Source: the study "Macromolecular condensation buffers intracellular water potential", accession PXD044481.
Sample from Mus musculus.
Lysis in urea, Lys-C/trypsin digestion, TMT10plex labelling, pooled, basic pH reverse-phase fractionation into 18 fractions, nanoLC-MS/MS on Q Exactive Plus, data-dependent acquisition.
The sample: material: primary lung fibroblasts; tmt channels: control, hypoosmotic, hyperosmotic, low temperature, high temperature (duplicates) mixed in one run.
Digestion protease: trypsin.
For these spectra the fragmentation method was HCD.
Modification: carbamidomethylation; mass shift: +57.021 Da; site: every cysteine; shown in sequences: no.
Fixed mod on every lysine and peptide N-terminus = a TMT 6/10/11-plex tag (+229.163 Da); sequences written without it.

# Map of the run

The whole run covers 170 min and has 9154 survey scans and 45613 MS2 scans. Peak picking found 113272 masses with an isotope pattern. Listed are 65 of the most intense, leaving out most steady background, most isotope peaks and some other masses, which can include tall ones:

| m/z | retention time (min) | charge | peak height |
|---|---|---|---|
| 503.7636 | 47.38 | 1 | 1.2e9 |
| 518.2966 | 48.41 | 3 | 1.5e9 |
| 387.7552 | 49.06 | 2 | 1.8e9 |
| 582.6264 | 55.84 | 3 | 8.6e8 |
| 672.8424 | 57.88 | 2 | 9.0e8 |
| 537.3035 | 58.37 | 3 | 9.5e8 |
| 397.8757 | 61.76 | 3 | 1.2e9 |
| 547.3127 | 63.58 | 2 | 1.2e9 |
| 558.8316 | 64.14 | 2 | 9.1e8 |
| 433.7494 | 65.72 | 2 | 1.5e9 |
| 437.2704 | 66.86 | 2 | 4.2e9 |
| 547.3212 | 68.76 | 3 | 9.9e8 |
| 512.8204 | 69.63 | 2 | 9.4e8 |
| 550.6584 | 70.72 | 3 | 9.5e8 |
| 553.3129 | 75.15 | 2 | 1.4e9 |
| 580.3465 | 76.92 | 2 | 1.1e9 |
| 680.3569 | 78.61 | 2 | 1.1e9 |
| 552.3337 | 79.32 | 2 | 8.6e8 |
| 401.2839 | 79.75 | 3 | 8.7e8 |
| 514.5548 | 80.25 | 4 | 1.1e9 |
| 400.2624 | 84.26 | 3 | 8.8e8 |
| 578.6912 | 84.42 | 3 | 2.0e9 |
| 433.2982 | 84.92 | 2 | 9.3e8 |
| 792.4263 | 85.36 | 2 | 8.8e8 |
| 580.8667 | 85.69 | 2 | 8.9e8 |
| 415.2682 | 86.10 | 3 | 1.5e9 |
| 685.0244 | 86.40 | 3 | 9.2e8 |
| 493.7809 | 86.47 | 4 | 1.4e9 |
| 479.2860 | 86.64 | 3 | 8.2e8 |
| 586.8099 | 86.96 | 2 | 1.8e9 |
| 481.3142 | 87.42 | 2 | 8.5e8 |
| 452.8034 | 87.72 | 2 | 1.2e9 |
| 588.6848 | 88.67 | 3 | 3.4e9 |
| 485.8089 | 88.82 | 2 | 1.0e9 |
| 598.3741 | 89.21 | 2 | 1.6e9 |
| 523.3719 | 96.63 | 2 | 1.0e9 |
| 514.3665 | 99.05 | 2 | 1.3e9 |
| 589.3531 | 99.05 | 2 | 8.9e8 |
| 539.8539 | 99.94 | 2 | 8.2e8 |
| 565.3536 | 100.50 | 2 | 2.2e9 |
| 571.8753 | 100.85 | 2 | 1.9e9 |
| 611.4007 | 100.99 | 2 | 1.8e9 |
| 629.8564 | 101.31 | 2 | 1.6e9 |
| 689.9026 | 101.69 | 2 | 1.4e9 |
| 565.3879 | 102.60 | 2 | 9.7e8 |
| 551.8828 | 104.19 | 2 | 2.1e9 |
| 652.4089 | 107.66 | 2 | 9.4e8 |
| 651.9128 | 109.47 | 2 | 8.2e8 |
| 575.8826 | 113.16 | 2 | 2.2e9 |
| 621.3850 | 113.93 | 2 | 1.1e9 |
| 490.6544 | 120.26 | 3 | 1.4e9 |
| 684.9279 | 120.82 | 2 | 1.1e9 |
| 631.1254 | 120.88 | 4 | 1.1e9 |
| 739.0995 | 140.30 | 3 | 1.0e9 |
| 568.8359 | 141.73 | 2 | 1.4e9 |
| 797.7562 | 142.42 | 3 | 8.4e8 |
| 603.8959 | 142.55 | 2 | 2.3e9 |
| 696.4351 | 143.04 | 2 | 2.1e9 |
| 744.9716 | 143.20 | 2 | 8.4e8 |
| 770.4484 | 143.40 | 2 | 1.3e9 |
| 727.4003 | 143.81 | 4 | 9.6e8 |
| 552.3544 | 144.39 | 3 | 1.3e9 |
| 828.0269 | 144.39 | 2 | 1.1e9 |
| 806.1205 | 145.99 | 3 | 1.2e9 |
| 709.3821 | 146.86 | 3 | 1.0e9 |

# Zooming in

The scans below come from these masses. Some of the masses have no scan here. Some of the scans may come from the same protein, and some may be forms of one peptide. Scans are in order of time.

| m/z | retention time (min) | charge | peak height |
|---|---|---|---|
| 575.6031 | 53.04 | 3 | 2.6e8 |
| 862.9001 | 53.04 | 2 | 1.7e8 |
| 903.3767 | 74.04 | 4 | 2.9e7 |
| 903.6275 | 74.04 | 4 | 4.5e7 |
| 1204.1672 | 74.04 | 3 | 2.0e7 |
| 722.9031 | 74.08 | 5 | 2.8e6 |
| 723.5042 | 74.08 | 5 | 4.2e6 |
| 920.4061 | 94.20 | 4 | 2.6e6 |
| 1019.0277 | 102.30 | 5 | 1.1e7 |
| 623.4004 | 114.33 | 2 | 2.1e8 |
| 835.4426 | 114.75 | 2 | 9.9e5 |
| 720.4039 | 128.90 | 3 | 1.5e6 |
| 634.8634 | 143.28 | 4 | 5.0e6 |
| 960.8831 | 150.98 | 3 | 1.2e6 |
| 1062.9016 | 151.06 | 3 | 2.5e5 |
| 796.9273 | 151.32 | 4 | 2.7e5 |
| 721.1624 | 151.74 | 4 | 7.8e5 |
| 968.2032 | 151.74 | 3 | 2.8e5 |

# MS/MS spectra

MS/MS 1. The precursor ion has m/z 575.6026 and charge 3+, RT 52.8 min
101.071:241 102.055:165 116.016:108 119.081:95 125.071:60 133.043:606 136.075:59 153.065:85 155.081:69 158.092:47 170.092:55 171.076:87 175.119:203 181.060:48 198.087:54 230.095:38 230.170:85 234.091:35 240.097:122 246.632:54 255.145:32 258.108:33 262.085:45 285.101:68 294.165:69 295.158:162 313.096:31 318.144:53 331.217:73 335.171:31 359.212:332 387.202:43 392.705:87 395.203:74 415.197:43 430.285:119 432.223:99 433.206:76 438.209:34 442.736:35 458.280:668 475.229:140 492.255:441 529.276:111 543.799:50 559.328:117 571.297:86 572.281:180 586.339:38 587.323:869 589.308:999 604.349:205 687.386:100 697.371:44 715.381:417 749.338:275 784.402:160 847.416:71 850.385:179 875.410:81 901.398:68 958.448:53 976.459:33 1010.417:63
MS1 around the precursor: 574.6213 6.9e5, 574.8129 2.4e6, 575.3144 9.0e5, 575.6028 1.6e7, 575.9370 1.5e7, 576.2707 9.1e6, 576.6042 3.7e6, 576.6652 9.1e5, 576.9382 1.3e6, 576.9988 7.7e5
Sequences that fit:
* EVEQCTCPPGYR [almost certain]
Source protein: Basement membrane-specific heparan sulfate proteoglycan core protein (Hspg2, E9PZ16)
Fragment assignments: {"175.119": "y1", "395.203": "y3", "492.255": "y4", "246.632": "y4++", "589.308": "y5", "295.158": "y5++", "749.338": "y6", "850.385": "y7", "1010.417": "y8", "359.212": "b1", "458.280": "b2", "587.323": "b3", "715.381": "b4", "875.410": "b5", "976.459": "b6", "158.092": "y1-NH3", "475.229": "y4-NH3", "572.281": "y5-NH3", "697.371": "b4-H2O", "958.448": "b6-H2O", "331.217": "a1", "430.285": "a2", "559.328": "a3", "687.386": "a4", "847.416": "a5", "155.081": "int. PG", "234.091": "int. CT-CO", "240.097": "int. EQ-H2O", "258.108": "int. EQ", "262.085": "int. CT", "318.144": "int. PGY", "415.197": "int. PPGY", "101.071": "immonium Q", "102.055": "immonium E", "133.043": "immonium C(cam)", "136.075": "immonium Y", "230.170": "tag ion"}

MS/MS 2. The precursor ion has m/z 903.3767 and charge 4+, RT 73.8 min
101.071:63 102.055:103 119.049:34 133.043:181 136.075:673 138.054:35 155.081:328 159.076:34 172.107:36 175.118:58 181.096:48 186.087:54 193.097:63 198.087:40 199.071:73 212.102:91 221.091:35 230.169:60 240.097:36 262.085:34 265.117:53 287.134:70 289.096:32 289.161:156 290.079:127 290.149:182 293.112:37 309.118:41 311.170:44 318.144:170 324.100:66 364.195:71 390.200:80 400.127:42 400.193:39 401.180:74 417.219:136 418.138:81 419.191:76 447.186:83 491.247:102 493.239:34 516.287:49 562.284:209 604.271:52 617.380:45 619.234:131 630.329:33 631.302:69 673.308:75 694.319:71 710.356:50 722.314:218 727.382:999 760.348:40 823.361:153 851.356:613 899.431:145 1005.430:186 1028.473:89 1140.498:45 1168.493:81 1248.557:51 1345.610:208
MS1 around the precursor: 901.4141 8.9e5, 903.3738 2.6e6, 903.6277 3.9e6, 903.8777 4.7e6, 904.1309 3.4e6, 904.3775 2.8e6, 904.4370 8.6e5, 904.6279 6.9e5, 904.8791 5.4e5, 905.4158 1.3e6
Sequences that fit:
* CTACEPGYTGQYCEQCAPGYEGDPNVQGGR [almost certain]
Source protein: Basement membrane-specific heparan sulfate proteoglycan core protein (Hspg2, E9PZ16)
Fragment assignments: {"175.118": "y1", "289.161": "y3", "417.219": "y4", "516.287": "y5", "630.329": "y6", "727.382": "y7", "364.195": "y7++", "899.431": "y9", "1028.473": "y10", "1248.557": "y12", "1345.610": "y13", "673.308": "y13++", "390.200": "b1", "491.247": "b2", "562.284": "b3", "722.314": "b4", "851.356": "b5", "1005.430": "b7", "1168.493": "b8", "400.193": "y4-NH3", "710.356": "y7-NH3", "694.319": "a4", "823.361": "a5", "1140.498": "a8", "155.081": "int. PG", "159.076": "int. TG", "186.087": "int. GQ", "193.097": "int. GY-CO", "212.102": "int. PN", "221.091": "int. GY", "262.085": "int. CE-CO", "265.117": "int. YT", "287.134": "int. TGQ", "289.096": "int. QC", "290.079": "int. CE", "293.112": "int. YE", "311.170": "int. PNV", "318.144": "int. PGY", "324.100": "int. YC", "400.127": "int. CEQ-H2O", "418.138": "int. CEQ", "419.191": "int. PGYT", "447.186": "int. EPGY", "604.271": "int. PGYTGQ", "619.234": "int. PGYEGD", "101.071": "immonium Q", "102.055": "immonium E", "133.043": "immonium C(cam)", "136.075": "immonium Y", "230.169": "tag ion"}

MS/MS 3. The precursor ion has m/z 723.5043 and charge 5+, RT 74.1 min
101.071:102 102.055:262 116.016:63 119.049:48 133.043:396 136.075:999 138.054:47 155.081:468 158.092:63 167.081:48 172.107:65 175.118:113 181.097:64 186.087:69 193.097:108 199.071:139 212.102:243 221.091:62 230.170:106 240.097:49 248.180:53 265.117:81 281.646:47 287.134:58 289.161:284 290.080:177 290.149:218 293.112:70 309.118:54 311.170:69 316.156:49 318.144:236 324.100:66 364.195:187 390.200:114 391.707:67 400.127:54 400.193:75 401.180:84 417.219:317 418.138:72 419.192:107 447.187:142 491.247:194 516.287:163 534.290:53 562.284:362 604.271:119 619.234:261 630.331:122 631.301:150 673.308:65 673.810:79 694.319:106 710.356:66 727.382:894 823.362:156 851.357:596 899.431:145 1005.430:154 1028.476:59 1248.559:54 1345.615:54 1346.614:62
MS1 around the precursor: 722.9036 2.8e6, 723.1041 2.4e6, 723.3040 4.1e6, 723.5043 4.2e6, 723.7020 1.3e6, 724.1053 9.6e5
Sequences that fit:
* CTACEPGYTGQYCEQCAPGYEGDPNVQGGR isolated at M+3 [highly likely]
Source protein: Basement membrane-specific heparan sulfate proteoglycan core protein (Hspg2, E9PZ16)
Fragment assignments: {"175.118": "y1", "289.161": "y3", "417.219": "y4", "516.287": "y5", "630.331": "y6", "727.382": "y7", "364.195": "y7++", "899.431": "y9", "1028.476": "y10", "1248.559": "y12", "1345.615": "y13", "673.308": "y13++", "390.200": "b1", "491.247": "b2", "562.284": "b3", "851.357": "b5", "1005.430": "b7", "158.092": "y1-NH3", "400.193": "y4-NH3", "710.356": "y7-NH3", "534.290": "a3", "823.362": "a5", "155.081": "int. PG", "186.087": "int. GQ", "193.097": "int. GY-CO", "212.102": "int. PN", "221.091": "int. GY", "265.117": "int. YT", "287.134": "int. TGQ", "290.080": "int. CE", "293.112": "int. YE", "311.170": "int. PNV", "318.144": "int. PGY", "324.100": "int. YC", "400.127": "int. CEQ-H2O", "418.138": "int. CEQ", "419.192": "int. PGYT", "447.187": "int. EPGY", "604.271": "int. PGYTGQ", "619.234": "int. PGYEGD", "101.071": "immonium Q", "102.055": "immonium E", "133.043": "immonium C(cam)", "136.075": "immonium Y", "230.170": "tag ion", "673.810": "y13++ M+1", "1346.614": "y13 M+1"}

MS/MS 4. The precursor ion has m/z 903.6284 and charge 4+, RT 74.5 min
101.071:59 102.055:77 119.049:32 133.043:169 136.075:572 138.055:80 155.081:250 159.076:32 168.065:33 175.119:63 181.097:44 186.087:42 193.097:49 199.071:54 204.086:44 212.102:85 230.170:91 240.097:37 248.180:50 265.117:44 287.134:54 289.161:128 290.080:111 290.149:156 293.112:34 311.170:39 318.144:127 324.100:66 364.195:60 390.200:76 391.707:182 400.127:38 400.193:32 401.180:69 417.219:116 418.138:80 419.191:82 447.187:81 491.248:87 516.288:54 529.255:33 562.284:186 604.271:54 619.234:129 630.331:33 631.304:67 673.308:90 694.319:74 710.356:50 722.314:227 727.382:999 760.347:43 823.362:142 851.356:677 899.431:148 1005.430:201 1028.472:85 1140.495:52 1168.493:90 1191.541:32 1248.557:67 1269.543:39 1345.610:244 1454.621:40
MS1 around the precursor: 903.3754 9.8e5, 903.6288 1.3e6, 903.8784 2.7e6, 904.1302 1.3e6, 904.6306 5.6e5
Sequences that fit:
* CTACEPGYTGQYCEQCAPGYEGDPNVQGGR isolated at M+1 [almost certain]
Source protein: Basement membrane-specific heparan sulfate proteoglycan core protein (Hspg2, E9PZ16)
Fragment assignments: {"175.119": "y1", "289.161": "y3", "417.219": "y4", "516.288": "y5", "630.331": "y6", "727.382": "y7", "364.195": "y7++", "899.431": "y9", "1028.472": "y10", "1191.541": "y11", "1248.557": "y12", "1345.610": "y13", "673.308": "y13++", "390.200": "b1", "491.248": "b2", "562.284": "b3", "722.314": "b4", "851.356": "b5", "1005.430": "b7", "1168.493": "b8", "1269.543": "b9", "1454.621": "b11", "400.193": "y4-NH3", "710.356": "y7-NH3", "694.319": "a4", "823.362": "a5", "1140.495": "a8", "155.081": "int. PG", "159.076": "int. TG", "186.087": "int. GQ", "212.102": "int. PN", "265.117": "int. YT", "287.134": "int. TGQ", "290.080": "int. CE", "293.112": "int. YE", "311.170": "int. PNV", "318.144": "int. PGY", "324.100": "int. YC", "400.127": "int. CEQ-H2O", "418.138": "int. CEQ", "419.191": "int. PGYT", "447.187": "int. EPGY", "604.271": "int. PGYTGQ", "619.234": "int. PGYEGD", "101.071": "immonium Q", "102.055": "immonium E", "133.043": "immonium C(cam)", "136.075": "immonium Y", "230.170": "tag ion"}

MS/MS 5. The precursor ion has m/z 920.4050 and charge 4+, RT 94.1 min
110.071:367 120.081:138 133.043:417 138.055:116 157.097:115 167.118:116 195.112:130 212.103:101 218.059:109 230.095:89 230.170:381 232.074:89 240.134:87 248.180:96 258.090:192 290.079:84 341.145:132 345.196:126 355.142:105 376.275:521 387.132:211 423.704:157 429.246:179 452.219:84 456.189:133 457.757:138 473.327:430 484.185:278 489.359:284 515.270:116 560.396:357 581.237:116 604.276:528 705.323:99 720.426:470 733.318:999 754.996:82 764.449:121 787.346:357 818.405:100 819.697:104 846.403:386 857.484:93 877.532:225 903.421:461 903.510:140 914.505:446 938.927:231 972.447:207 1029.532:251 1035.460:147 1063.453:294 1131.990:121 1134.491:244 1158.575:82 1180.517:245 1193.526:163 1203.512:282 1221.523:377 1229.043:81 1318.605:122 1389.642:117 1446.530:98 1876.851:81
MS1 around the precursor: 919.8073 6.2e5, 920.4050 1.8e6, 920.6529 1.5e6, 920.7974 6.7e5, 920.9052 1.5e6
Sequences that fit:
* DGSDELGCASPPPCEPNEFACEN(+0.98)GHCALK isolated at M+1 [highly likely]
Source protein: Basement membrane-specific heparan sulfate proteoglycan core protein (Hspg2, E9PZ16)
Fragment assignments: {"376.275": "y1", "489.359": "y2", "560.396": "y3", "720.426": "y4", "857.484": "y5", "429.246": "y5++", "914.505": "y6", "457.757": "y6++", "1029.532": "y7", "515.270": "y7++", "1158.575": "y8", "1389.642": "y10", "1876.851": "y14", "938.927": "y14++", "1131.990": "y17++", "754.996": "y17+++", "1180.517": "y18++", "787.346": "y18+++", "1229.043": "y19++", "819.697": "y19+++", "345.196": "b1", "604.276": "b4", "733.318": "b5", "846.403": "b6", "903.421": "b7", "1063.453": "b8", "1134.491": "b9", "1221.523": "b10", "1203.512": "b10-H2O", "705.323": "a5", "818.405": "a6", "1035.460": "a8", "1193.526": "a10", "167.118": "int. PP-CO", "195.112": "int. PP", "212.103": "int. PN", "218.059": "int. GC", "230.095": "int. PC-CO", "232.074": "int. CA", "258.090": "int. PC", "290.079": "int. CE", "341.145": "int. EPN", "355.142": "int. PPC", "387.132": "int. PCE", "484.185": "int. PPCE", "581.237": "int. PPPCE", "110.071": "immonium H", "120.081": "immonium F", "133.043": "immonium C(cam)", "230.170": "tag ion"}

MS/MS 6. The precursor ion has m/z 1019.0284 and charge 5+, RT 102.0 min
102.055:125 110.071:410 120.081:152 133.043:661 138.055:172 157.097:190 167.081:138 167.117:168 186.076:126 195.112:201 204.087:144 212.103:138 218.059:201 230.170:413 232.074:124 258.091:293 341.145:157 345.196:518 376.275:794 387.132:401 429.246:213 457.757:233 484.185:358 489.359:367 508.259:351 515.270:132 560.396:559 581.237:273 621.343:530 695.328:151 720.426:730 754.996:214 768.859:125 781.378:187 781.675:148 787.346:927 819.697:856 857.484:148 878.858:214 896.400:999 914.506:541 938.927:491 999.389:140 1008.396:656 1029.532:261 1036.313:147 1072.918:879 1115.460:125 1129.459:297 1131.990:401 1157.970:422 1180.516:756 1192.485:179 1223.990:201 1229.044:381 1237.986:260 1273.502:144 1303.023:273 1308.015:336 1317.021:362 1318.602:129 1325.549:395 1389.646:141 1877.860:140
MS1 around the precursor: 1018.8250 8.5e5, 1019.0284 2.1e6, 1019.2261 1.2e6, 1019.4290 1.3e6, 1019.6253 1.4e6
Sequences that fit:
* DYLCDGQEDCRDGSDELGCASPPPCEPNEFACEN(+0.98)GHCALK isolated at M+2 [highly likely]
Source protein: Basement membrane-specific heparan sulfate proteoglycan core protein (Hspg2, E9PZ16)
Fragment assignments: {"376.275": "y1", "489.359": "y2", "560.396": "y3", "720.426": "y4", "857.484": "y5", "429.246": "y5++", "914.506": "y6", "457.757": "y6++", "1029.532": "y7", "515.270": "y7++", "1318.602": "y9", "1389.646": "y10", "695.328": "y10++", "768.859": "y11++", "938.927": "y14++", "1131.990": "y17++", "754.996": "y17+++", "1180.516": "y18++", "787.346": "y18+++", "1229.044": "y19++", "819.697": "y19+++", "345.196": "b1", "508.259": "b2", "621.343": "b3", "781.378": "b4", "896.400": "b5", "1325.549": "b9", "878.858": "b12++", "1008.396": "b15++", "1072.918": "b16++", "1129.459": "b17++", "1157.970": "b18++", "1237.986": "b19++", "1273.502": "b20++", "1317.021": "b21++", "999.389": "b15-H2O++", "1308.015": "b21-H2O++", "167.117": "int. PP-CO", "195.112": "int. PP", "212.103": "int. PN", "218.059": "int. GC", "232.074": "int. CA", "258.091": "int. PC", "341.145": "int. EPN", "387.132": "int. PCE", "484.185": "int. PPCE", "581.237": "int. PPPCE", "102.055": "immonium E", "110.071": "immonium H", "120.081": "immonium F", "133.043": "immonium C(cam)", "230.170": "tag ion"}

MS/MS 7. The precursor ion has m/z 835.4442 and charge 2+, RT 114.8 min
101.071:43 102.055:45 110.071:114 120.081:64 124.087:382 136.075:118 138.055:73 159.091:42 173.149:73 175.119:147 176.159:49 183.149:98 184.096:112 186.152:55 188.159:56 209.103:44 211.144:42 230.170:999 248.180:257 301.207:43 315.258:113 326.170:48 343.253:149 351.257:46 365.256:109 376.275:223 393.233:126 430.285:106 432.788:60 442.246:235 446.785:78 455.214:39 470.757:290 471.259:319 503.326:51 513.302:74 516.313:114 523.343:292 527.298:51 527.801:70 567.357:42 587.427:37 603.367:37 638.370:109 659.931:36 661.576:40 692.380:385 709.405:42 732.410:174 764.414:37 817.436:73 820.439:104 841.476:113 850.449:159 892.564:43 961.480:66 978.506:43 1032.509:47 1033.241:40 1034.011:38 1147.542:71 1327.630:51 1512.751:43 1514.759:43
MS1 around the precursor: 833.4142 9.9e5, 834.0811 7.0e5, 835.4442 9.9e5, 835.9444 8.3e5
Sequences that fit:
* LSFDQPN(+0.98)DFK [almost certain]
Source protein: Basement membrane-specific heparan sulfate proteoglycan core protein (Hspg2, E9PZ16)
Fragment assignments: {"376.275": "y1", "523.343": "y2", "638.370": "y3", "850.449": "y5", "978.506": "y6", "1327.630": "y9", "343.253": "b1", "430.285": "b2", "692.380": "b4", "820.439": "b5", "1032.509": "b7", "1147.542": "b8", "961.480": "y6-NH3", "315.258": "a1", "101.071": "immonium Q", "120.081": "immonium F", "230.170": "tag ion"}

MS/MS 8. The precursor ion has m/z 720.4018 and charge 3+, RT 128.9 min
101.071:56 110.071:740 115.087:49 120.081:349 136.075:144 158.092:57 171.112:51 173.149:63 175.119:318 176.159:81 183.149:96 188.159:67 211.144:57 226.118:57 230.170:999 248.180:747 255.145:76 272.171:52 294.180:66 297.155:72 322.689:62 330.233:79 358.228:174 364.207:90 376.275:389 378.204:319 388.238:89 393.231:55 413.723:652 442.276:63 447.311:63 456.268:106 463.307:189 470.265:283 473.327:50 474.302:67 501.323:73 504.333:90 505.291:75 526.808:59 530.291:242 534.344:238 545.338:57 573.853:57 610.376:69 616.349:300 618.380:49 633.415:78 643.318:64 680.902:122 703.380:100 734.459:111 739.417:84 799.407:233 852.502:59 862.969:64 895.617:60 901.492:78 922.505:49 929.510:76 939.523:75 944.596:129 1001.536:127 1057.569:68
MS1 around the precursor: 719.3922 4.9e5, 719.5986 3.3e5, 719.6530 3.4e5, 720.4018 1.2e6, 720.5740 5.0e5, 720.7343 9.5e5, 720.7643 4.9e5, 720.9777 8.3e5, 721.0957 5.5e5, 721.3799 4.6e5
Sequences that fit:
* QFLGNKVDSYGGFLR [almost certain]
Source protein: Basement membrane-specific heparan sulfate proteoglycan core protein (Hspg2, E9PZ16)
Fragment assignments: {"175.119": "y1", "799.407": "y7", "901.492": "y14++", "358.228": "b1", "505.291": "b2", "618.380": "b3", "573.853": "b6++", "680.902": "b8++", "862.969": "b12++", "158.092": "y1-NH3", "330.233": "a1", "101.071": "immonium Q", "120.081": "immonium F", "136.075": "immonium Y", "230.170": "tag ion"}

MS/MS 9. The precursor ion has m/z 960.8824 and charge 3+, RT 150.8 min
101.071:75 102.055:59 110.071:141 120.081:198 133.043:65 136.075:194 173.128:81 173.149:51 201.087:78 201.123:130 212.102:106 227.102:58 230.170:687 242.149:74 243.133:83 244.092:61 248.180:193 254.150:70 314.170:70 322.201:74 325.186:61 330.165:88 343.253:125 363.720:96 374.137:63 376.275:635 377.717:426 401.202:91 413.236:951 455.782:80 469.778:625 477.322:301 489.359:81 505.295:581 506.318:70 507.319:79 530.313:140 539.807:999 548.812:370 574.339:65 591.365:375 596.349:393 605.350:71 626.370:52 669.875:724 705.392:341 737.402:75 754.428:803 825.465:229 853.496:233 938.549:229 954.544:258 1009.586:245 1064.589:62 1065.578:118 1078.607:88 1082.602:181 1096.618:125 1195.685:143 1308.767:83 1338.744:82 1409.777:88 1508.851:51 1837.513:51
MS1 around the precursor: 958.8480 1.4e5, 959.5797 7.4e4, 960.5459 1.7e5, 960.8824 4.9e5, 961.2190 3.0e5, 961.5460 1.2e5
Sequences that fit:
* AEM(+15.99)LQALASLEAVLLQTVYNTK [highly likely]
Source protein: Basement membrane-specific heparan sulfate proteoglycan core protein (Hspg2, E9PZ16)
Fragment assignments: {"376.275": "y1", "477.322": "y2", "591.365": "y3", "754.428": "y4", "377.717": "y4++", "853.496": "y5", "954.544": "y6", "1082.602": "y7", "1195.685": "y8", "1308.767": "y9", "574.339": "y3-NH3", "737.402": "y4-NH3", "1064.589": "y7-H2O", "1065.578": "y7-NH3", "626.370": "b4-CH4SO", "825.465": "b6-CH4SO", "938.549": "b7-CH4SO", "1009.586": "b8-CH4SO", "1096.618": "b9-CH4SO", "1338.744": "b11-CH4SO", "1409.777": "b12-CH4SO", "1508.851": "b13-CH4SO", "314.170": "int. LEA", "330.165": "int. SLE", "401.202": "int. ASLE", "413.236": "int. LEAV", "101.071": "immonium Q", "102.055": "immonium E", "136.075": "immonium Y", "230.170": "tag ion"}

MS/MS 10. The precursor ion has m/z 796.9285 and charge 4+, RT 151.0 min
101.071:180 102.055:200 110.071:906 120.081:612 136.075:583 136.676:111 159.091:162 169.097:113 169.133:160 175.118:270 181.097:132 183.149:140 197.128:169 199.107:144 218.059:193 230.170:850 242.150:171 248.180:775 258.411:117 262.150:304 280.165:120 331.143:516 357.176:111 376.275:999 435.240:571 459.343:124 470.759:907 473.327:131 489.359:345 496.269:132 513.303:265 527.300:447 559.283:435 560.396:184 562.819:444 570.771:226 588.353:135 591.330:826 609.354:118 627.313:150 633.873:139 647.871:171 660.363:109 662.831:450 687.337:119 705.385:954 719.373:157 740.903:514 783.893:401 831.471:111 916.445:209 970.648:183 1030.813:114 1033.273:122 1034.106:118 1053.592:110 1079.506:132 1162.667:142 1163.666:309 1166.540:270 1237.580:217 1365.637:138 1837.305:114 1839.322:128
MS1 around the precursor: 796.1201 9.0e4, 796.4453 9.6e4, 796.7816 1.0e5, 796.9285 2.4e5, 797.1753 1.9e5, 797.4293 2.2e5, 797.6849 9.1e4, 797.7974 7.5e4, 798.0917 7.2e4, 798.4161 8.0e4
Sequences that fit:
* EHLLM(+15.99)ALAGIDALLIQASYTQQPAESR [almost certain]
Source protein: Basement membrane-specific heparan sulfate proteoglycan core protein (Hspg2, E9PZ16)
Fragment assignments: {"175.118": "y1", "262.150": "y2", "559.283": "y5", "687.337": "y6", "916.445": "y8", "1079.506": "y9", "1166.540": "y10", "1237.580": "y11", "1365.637": "y12", "496.269": "b2", "609.354": "b3", "435.240": "b5++", "470.759": "b6++", "1053.592": "b7", "527.300": "b7++", "562.819": "b8++", "591.330": "b9++", "647.871": "b10++", "705.385": "b11++", "740.903": "b12++", "169.097": "int. PA", "242.150": "int. IQ", "357.176": "int. AGID", "101.071": "immonium Q", "102.055": "immonium E", "110.071": "immonium H", "136.075": "immonium Y", "230.170": "tag ion"}

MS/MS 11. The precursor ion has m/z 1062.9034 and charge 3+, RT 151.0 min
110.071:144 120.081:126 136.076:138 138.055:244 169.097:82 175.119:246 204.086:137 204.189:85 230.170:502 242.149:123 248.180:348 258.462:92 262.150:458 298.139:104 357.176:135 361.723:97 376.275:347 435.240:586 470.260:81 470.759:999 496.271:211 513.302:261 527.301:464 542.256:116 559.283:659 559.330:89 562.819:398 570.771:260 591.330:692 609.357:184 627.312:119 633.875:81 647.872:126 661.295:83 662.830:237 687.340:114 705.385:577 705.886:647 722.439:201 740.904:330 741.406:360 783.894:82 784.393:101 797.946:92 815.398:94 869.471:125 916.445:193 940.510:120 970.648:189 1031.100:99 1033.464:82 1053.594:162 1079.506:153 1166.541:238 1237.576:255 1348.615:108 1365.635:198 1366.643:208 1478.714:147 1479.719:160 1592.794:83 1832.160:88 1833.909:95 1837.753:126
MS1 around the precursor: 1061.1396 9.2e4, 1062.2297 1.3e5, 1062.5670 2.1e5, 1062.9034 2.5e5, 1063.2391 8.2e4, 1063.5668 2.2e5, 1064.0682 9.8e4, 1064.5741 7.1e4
Sequences that fit:
* EHLLM(+15.99)ALAGIDALLIQASYTQQPAESR isolated at M+2 [almost certain]
Source protein: Basement membrane-specific heparan sulfate proteoglycan core protein (Hspg2, E9PZ16)
Fragment assignments: {"175.119": "y1", "262.150": "y2", "559.283": "y5", "687.340": "y6", "815.398": "y7", "916.445": "y8", "1079.506": "y9", "1166.541": "y10", "1237.576": "y11", "1365.635": "y12", "1478.714": "y13", "496.271": "b2", "609.357": "b3", "722.439": "b4", "361.723": "b4++", "869.471": "b5", "435.240": "b5++", "940.510": "b6", "470.759": "b6++", "1053.594": "b7", "527.301": "b7++", "562.819": "b8++", "591.330": "b9++", "647.872": "b10++", "705.385": "b11++", "740.904": "b12++", "542.256": "y5-NH3", "1348.615": "y12-NH3", "169.097": "int. PA", "242.149": "int. IQ", "298.139": "int. PAE", "357.176": "int. AGID", "110.071": "immonium H", "136.076": "immonium Y", "230.170": "tag ion", "705.886": "b11++ M+1", "741.406": "b12++ M+1", "1366.643": "y12 M+1", "1479.719": "y13 M+1"}

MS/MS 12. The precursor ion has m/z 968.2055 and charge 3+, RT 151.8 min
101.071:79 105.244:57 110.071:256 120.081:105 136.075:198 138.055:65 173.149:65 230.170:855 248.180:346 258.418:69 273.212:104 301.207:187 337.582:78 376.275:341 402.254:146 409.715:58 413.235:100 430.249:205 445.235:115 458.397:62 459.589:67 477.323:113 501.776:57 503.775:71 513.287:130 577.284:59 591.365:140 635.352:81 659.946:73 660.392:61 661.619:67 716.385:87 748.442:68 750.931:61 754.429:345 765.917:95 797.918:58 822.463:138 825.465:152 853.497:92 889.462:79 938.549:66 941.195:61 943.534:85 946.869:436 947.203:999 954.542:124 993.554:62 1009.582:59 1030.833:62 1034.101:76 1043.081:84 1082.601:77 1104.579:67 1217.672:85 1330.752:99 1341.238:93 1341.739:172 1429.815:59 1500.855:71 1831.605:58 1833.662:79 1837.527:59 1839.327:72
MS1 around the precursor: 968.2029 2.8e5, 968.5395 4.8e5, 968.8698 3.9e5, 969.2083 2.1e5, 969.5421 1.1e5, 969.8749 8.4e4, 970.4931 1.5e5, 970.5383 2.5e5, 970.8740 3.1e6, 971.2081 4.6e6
Sequences that fit: not identified

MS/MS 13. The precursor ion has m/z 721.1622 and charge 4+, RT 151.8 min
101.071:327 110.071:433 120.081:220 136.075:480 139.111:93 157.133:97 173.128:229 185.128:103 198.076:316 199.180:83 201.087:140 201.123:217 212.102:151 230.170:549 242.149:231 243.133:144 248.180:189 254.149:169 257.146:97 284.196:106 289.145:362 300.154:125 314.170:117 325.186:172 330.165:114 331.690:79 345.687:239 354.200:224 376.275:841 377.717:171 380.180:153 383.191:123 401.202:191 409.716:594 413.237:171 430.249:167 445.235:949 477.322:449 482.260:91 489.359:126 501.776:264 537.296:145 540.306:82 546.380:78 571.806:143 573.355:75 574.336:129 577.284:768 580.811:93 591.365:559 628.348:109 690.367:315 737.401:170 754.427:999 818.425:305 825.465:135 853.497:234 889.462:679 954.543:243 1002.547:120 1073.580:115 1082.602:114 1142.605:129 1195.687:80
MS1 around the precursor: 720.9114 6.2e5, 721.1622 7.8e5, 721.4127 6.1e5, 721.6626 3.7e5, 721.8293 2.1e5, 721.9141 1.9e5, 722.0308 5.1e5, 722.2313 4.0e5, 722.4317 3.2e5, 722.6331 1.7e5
Sequences that fit:
* AEM(+15.99)LQALASLEAVLLQTVYNTK isolated at M+1 [almost certain]
Source protein: Basement membrane-specific heparan sulfate proteoglycan core protein (Hspg2, E9PZ16)
Fragment assignments: {"376.275": "y1", "477.322": "y2", "591.365": "y3", "754.427": "y4", "377.717": "y4++", "853.497": "y5", "954.543": "y6", "1082.602": "y7", "1195.687": "y8", "430.249": "b2", "577.284": "b3", "690.367": "b4", "818.425": "b5", "889.462": "b6", "1002.547": "b7", "1073.580": "b8", "573.355": "y3-H2O", "574.336": "y3-NH3", "737.401": "y4-NH3", "825.465": "b6-CH4SO", "1142.605": "b9-H2O", "157.133": "int. AL-CO", "173.128": "int. SL-CO", "185.128": "int. AL", "201.087": "int. EA", "201.123": "int. SL", "242.149": "int. LQ", "243.133": "int. LE", "284.196": "int. AVL", "300.154": "int. EAV", "314.170": "int. LEA", "330.165": "int. SLE", "401.202": "int. ASLE", "413.237": "int. LEAV", "101.071": "immonium Q", "136.075": "immonium Y", "230.170": "tag ion"}

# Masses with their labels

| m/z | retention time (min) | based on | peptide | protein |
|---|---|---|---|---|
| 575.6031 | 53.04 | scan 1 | EVEQCTCPPGYR | Hspg2 |
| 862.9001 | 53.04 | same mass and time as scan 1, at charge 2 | EVEQCTCPPGYR | Hspg2 |
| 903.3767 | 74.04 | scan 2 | CTACEPGYTGQYCEQCAPGYEGDPNVQGGR | Hspg2 |
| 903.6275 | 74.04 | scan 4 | CTACEPGYTGQYCEQCAPGYEGDPNVQGGR isolated at M+1 | Hspg2 |
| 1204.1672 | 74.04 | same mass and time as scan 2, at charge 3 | CTACEPGYTGQYCEQCAPGYEGDPNVQGGR | Hspg2 |
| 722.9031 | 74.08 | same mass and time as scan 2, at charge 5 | CTACEPGYTGQYCEQCAPGYEGDPNVQGGR | Hspg2 |
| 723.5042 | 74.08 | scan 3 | CTACEPGYTGQYCEQCAPGYEGDPNVQGGR isolated at M+3 | Hspg2 |
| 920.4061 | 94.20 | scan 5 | DGSDELGCASPPPCEPNEFACEN(+0.98)GHCALK isolated at M+1 | Hspg2 |
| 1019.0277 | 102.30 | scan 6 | DYLCDGQEDCRDGSDELGCASPPPCEPNEFACEN(+0.98)GHCALK isolated at M+2 | Hspg2 |
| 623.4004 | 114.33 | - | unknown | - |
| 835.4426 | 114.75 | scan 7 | LSFDQPN(+0.98)DFK | Hspg2 |
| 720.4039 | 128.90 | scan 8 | QFLGNKVDSYGGFLR | Hspg2 |
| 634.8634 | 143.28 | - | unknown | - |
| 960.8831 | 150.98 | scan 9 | AEM(+15.99)LQALASLEAVLLQTVYNTK | Hspg2 |
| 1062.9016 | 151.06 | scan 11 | EHLLM(+15.99)ALAGIDALLIQASYTQQPAESR isolated at M+2 | Hspg2 |
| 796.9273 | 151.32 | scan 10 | EHLLM(+15.99)ALAGIDALLIQASYTQQPAESR | Hspg2 |
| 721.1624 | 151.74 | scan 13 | AEM(+15.99)LQALASLEAVLLQTVYNTK isolated at M+1 | Hspg2 |
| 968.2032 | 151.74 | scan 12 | unknown | - |

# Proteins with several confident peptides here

- Scans 1, 2, 3, 4, 5, 6, 7, 8, 9, 10, 11 and 13: 8 peptides of Basement membrane-specific heparan sulfate proteoglycan core protein (Hspg2, E9PZ16). These scans cover residues 301-340, 542-551, 601-615, 680-701, 1075-1101, 1122-1133 and 1638-1667 of its 4383 residues.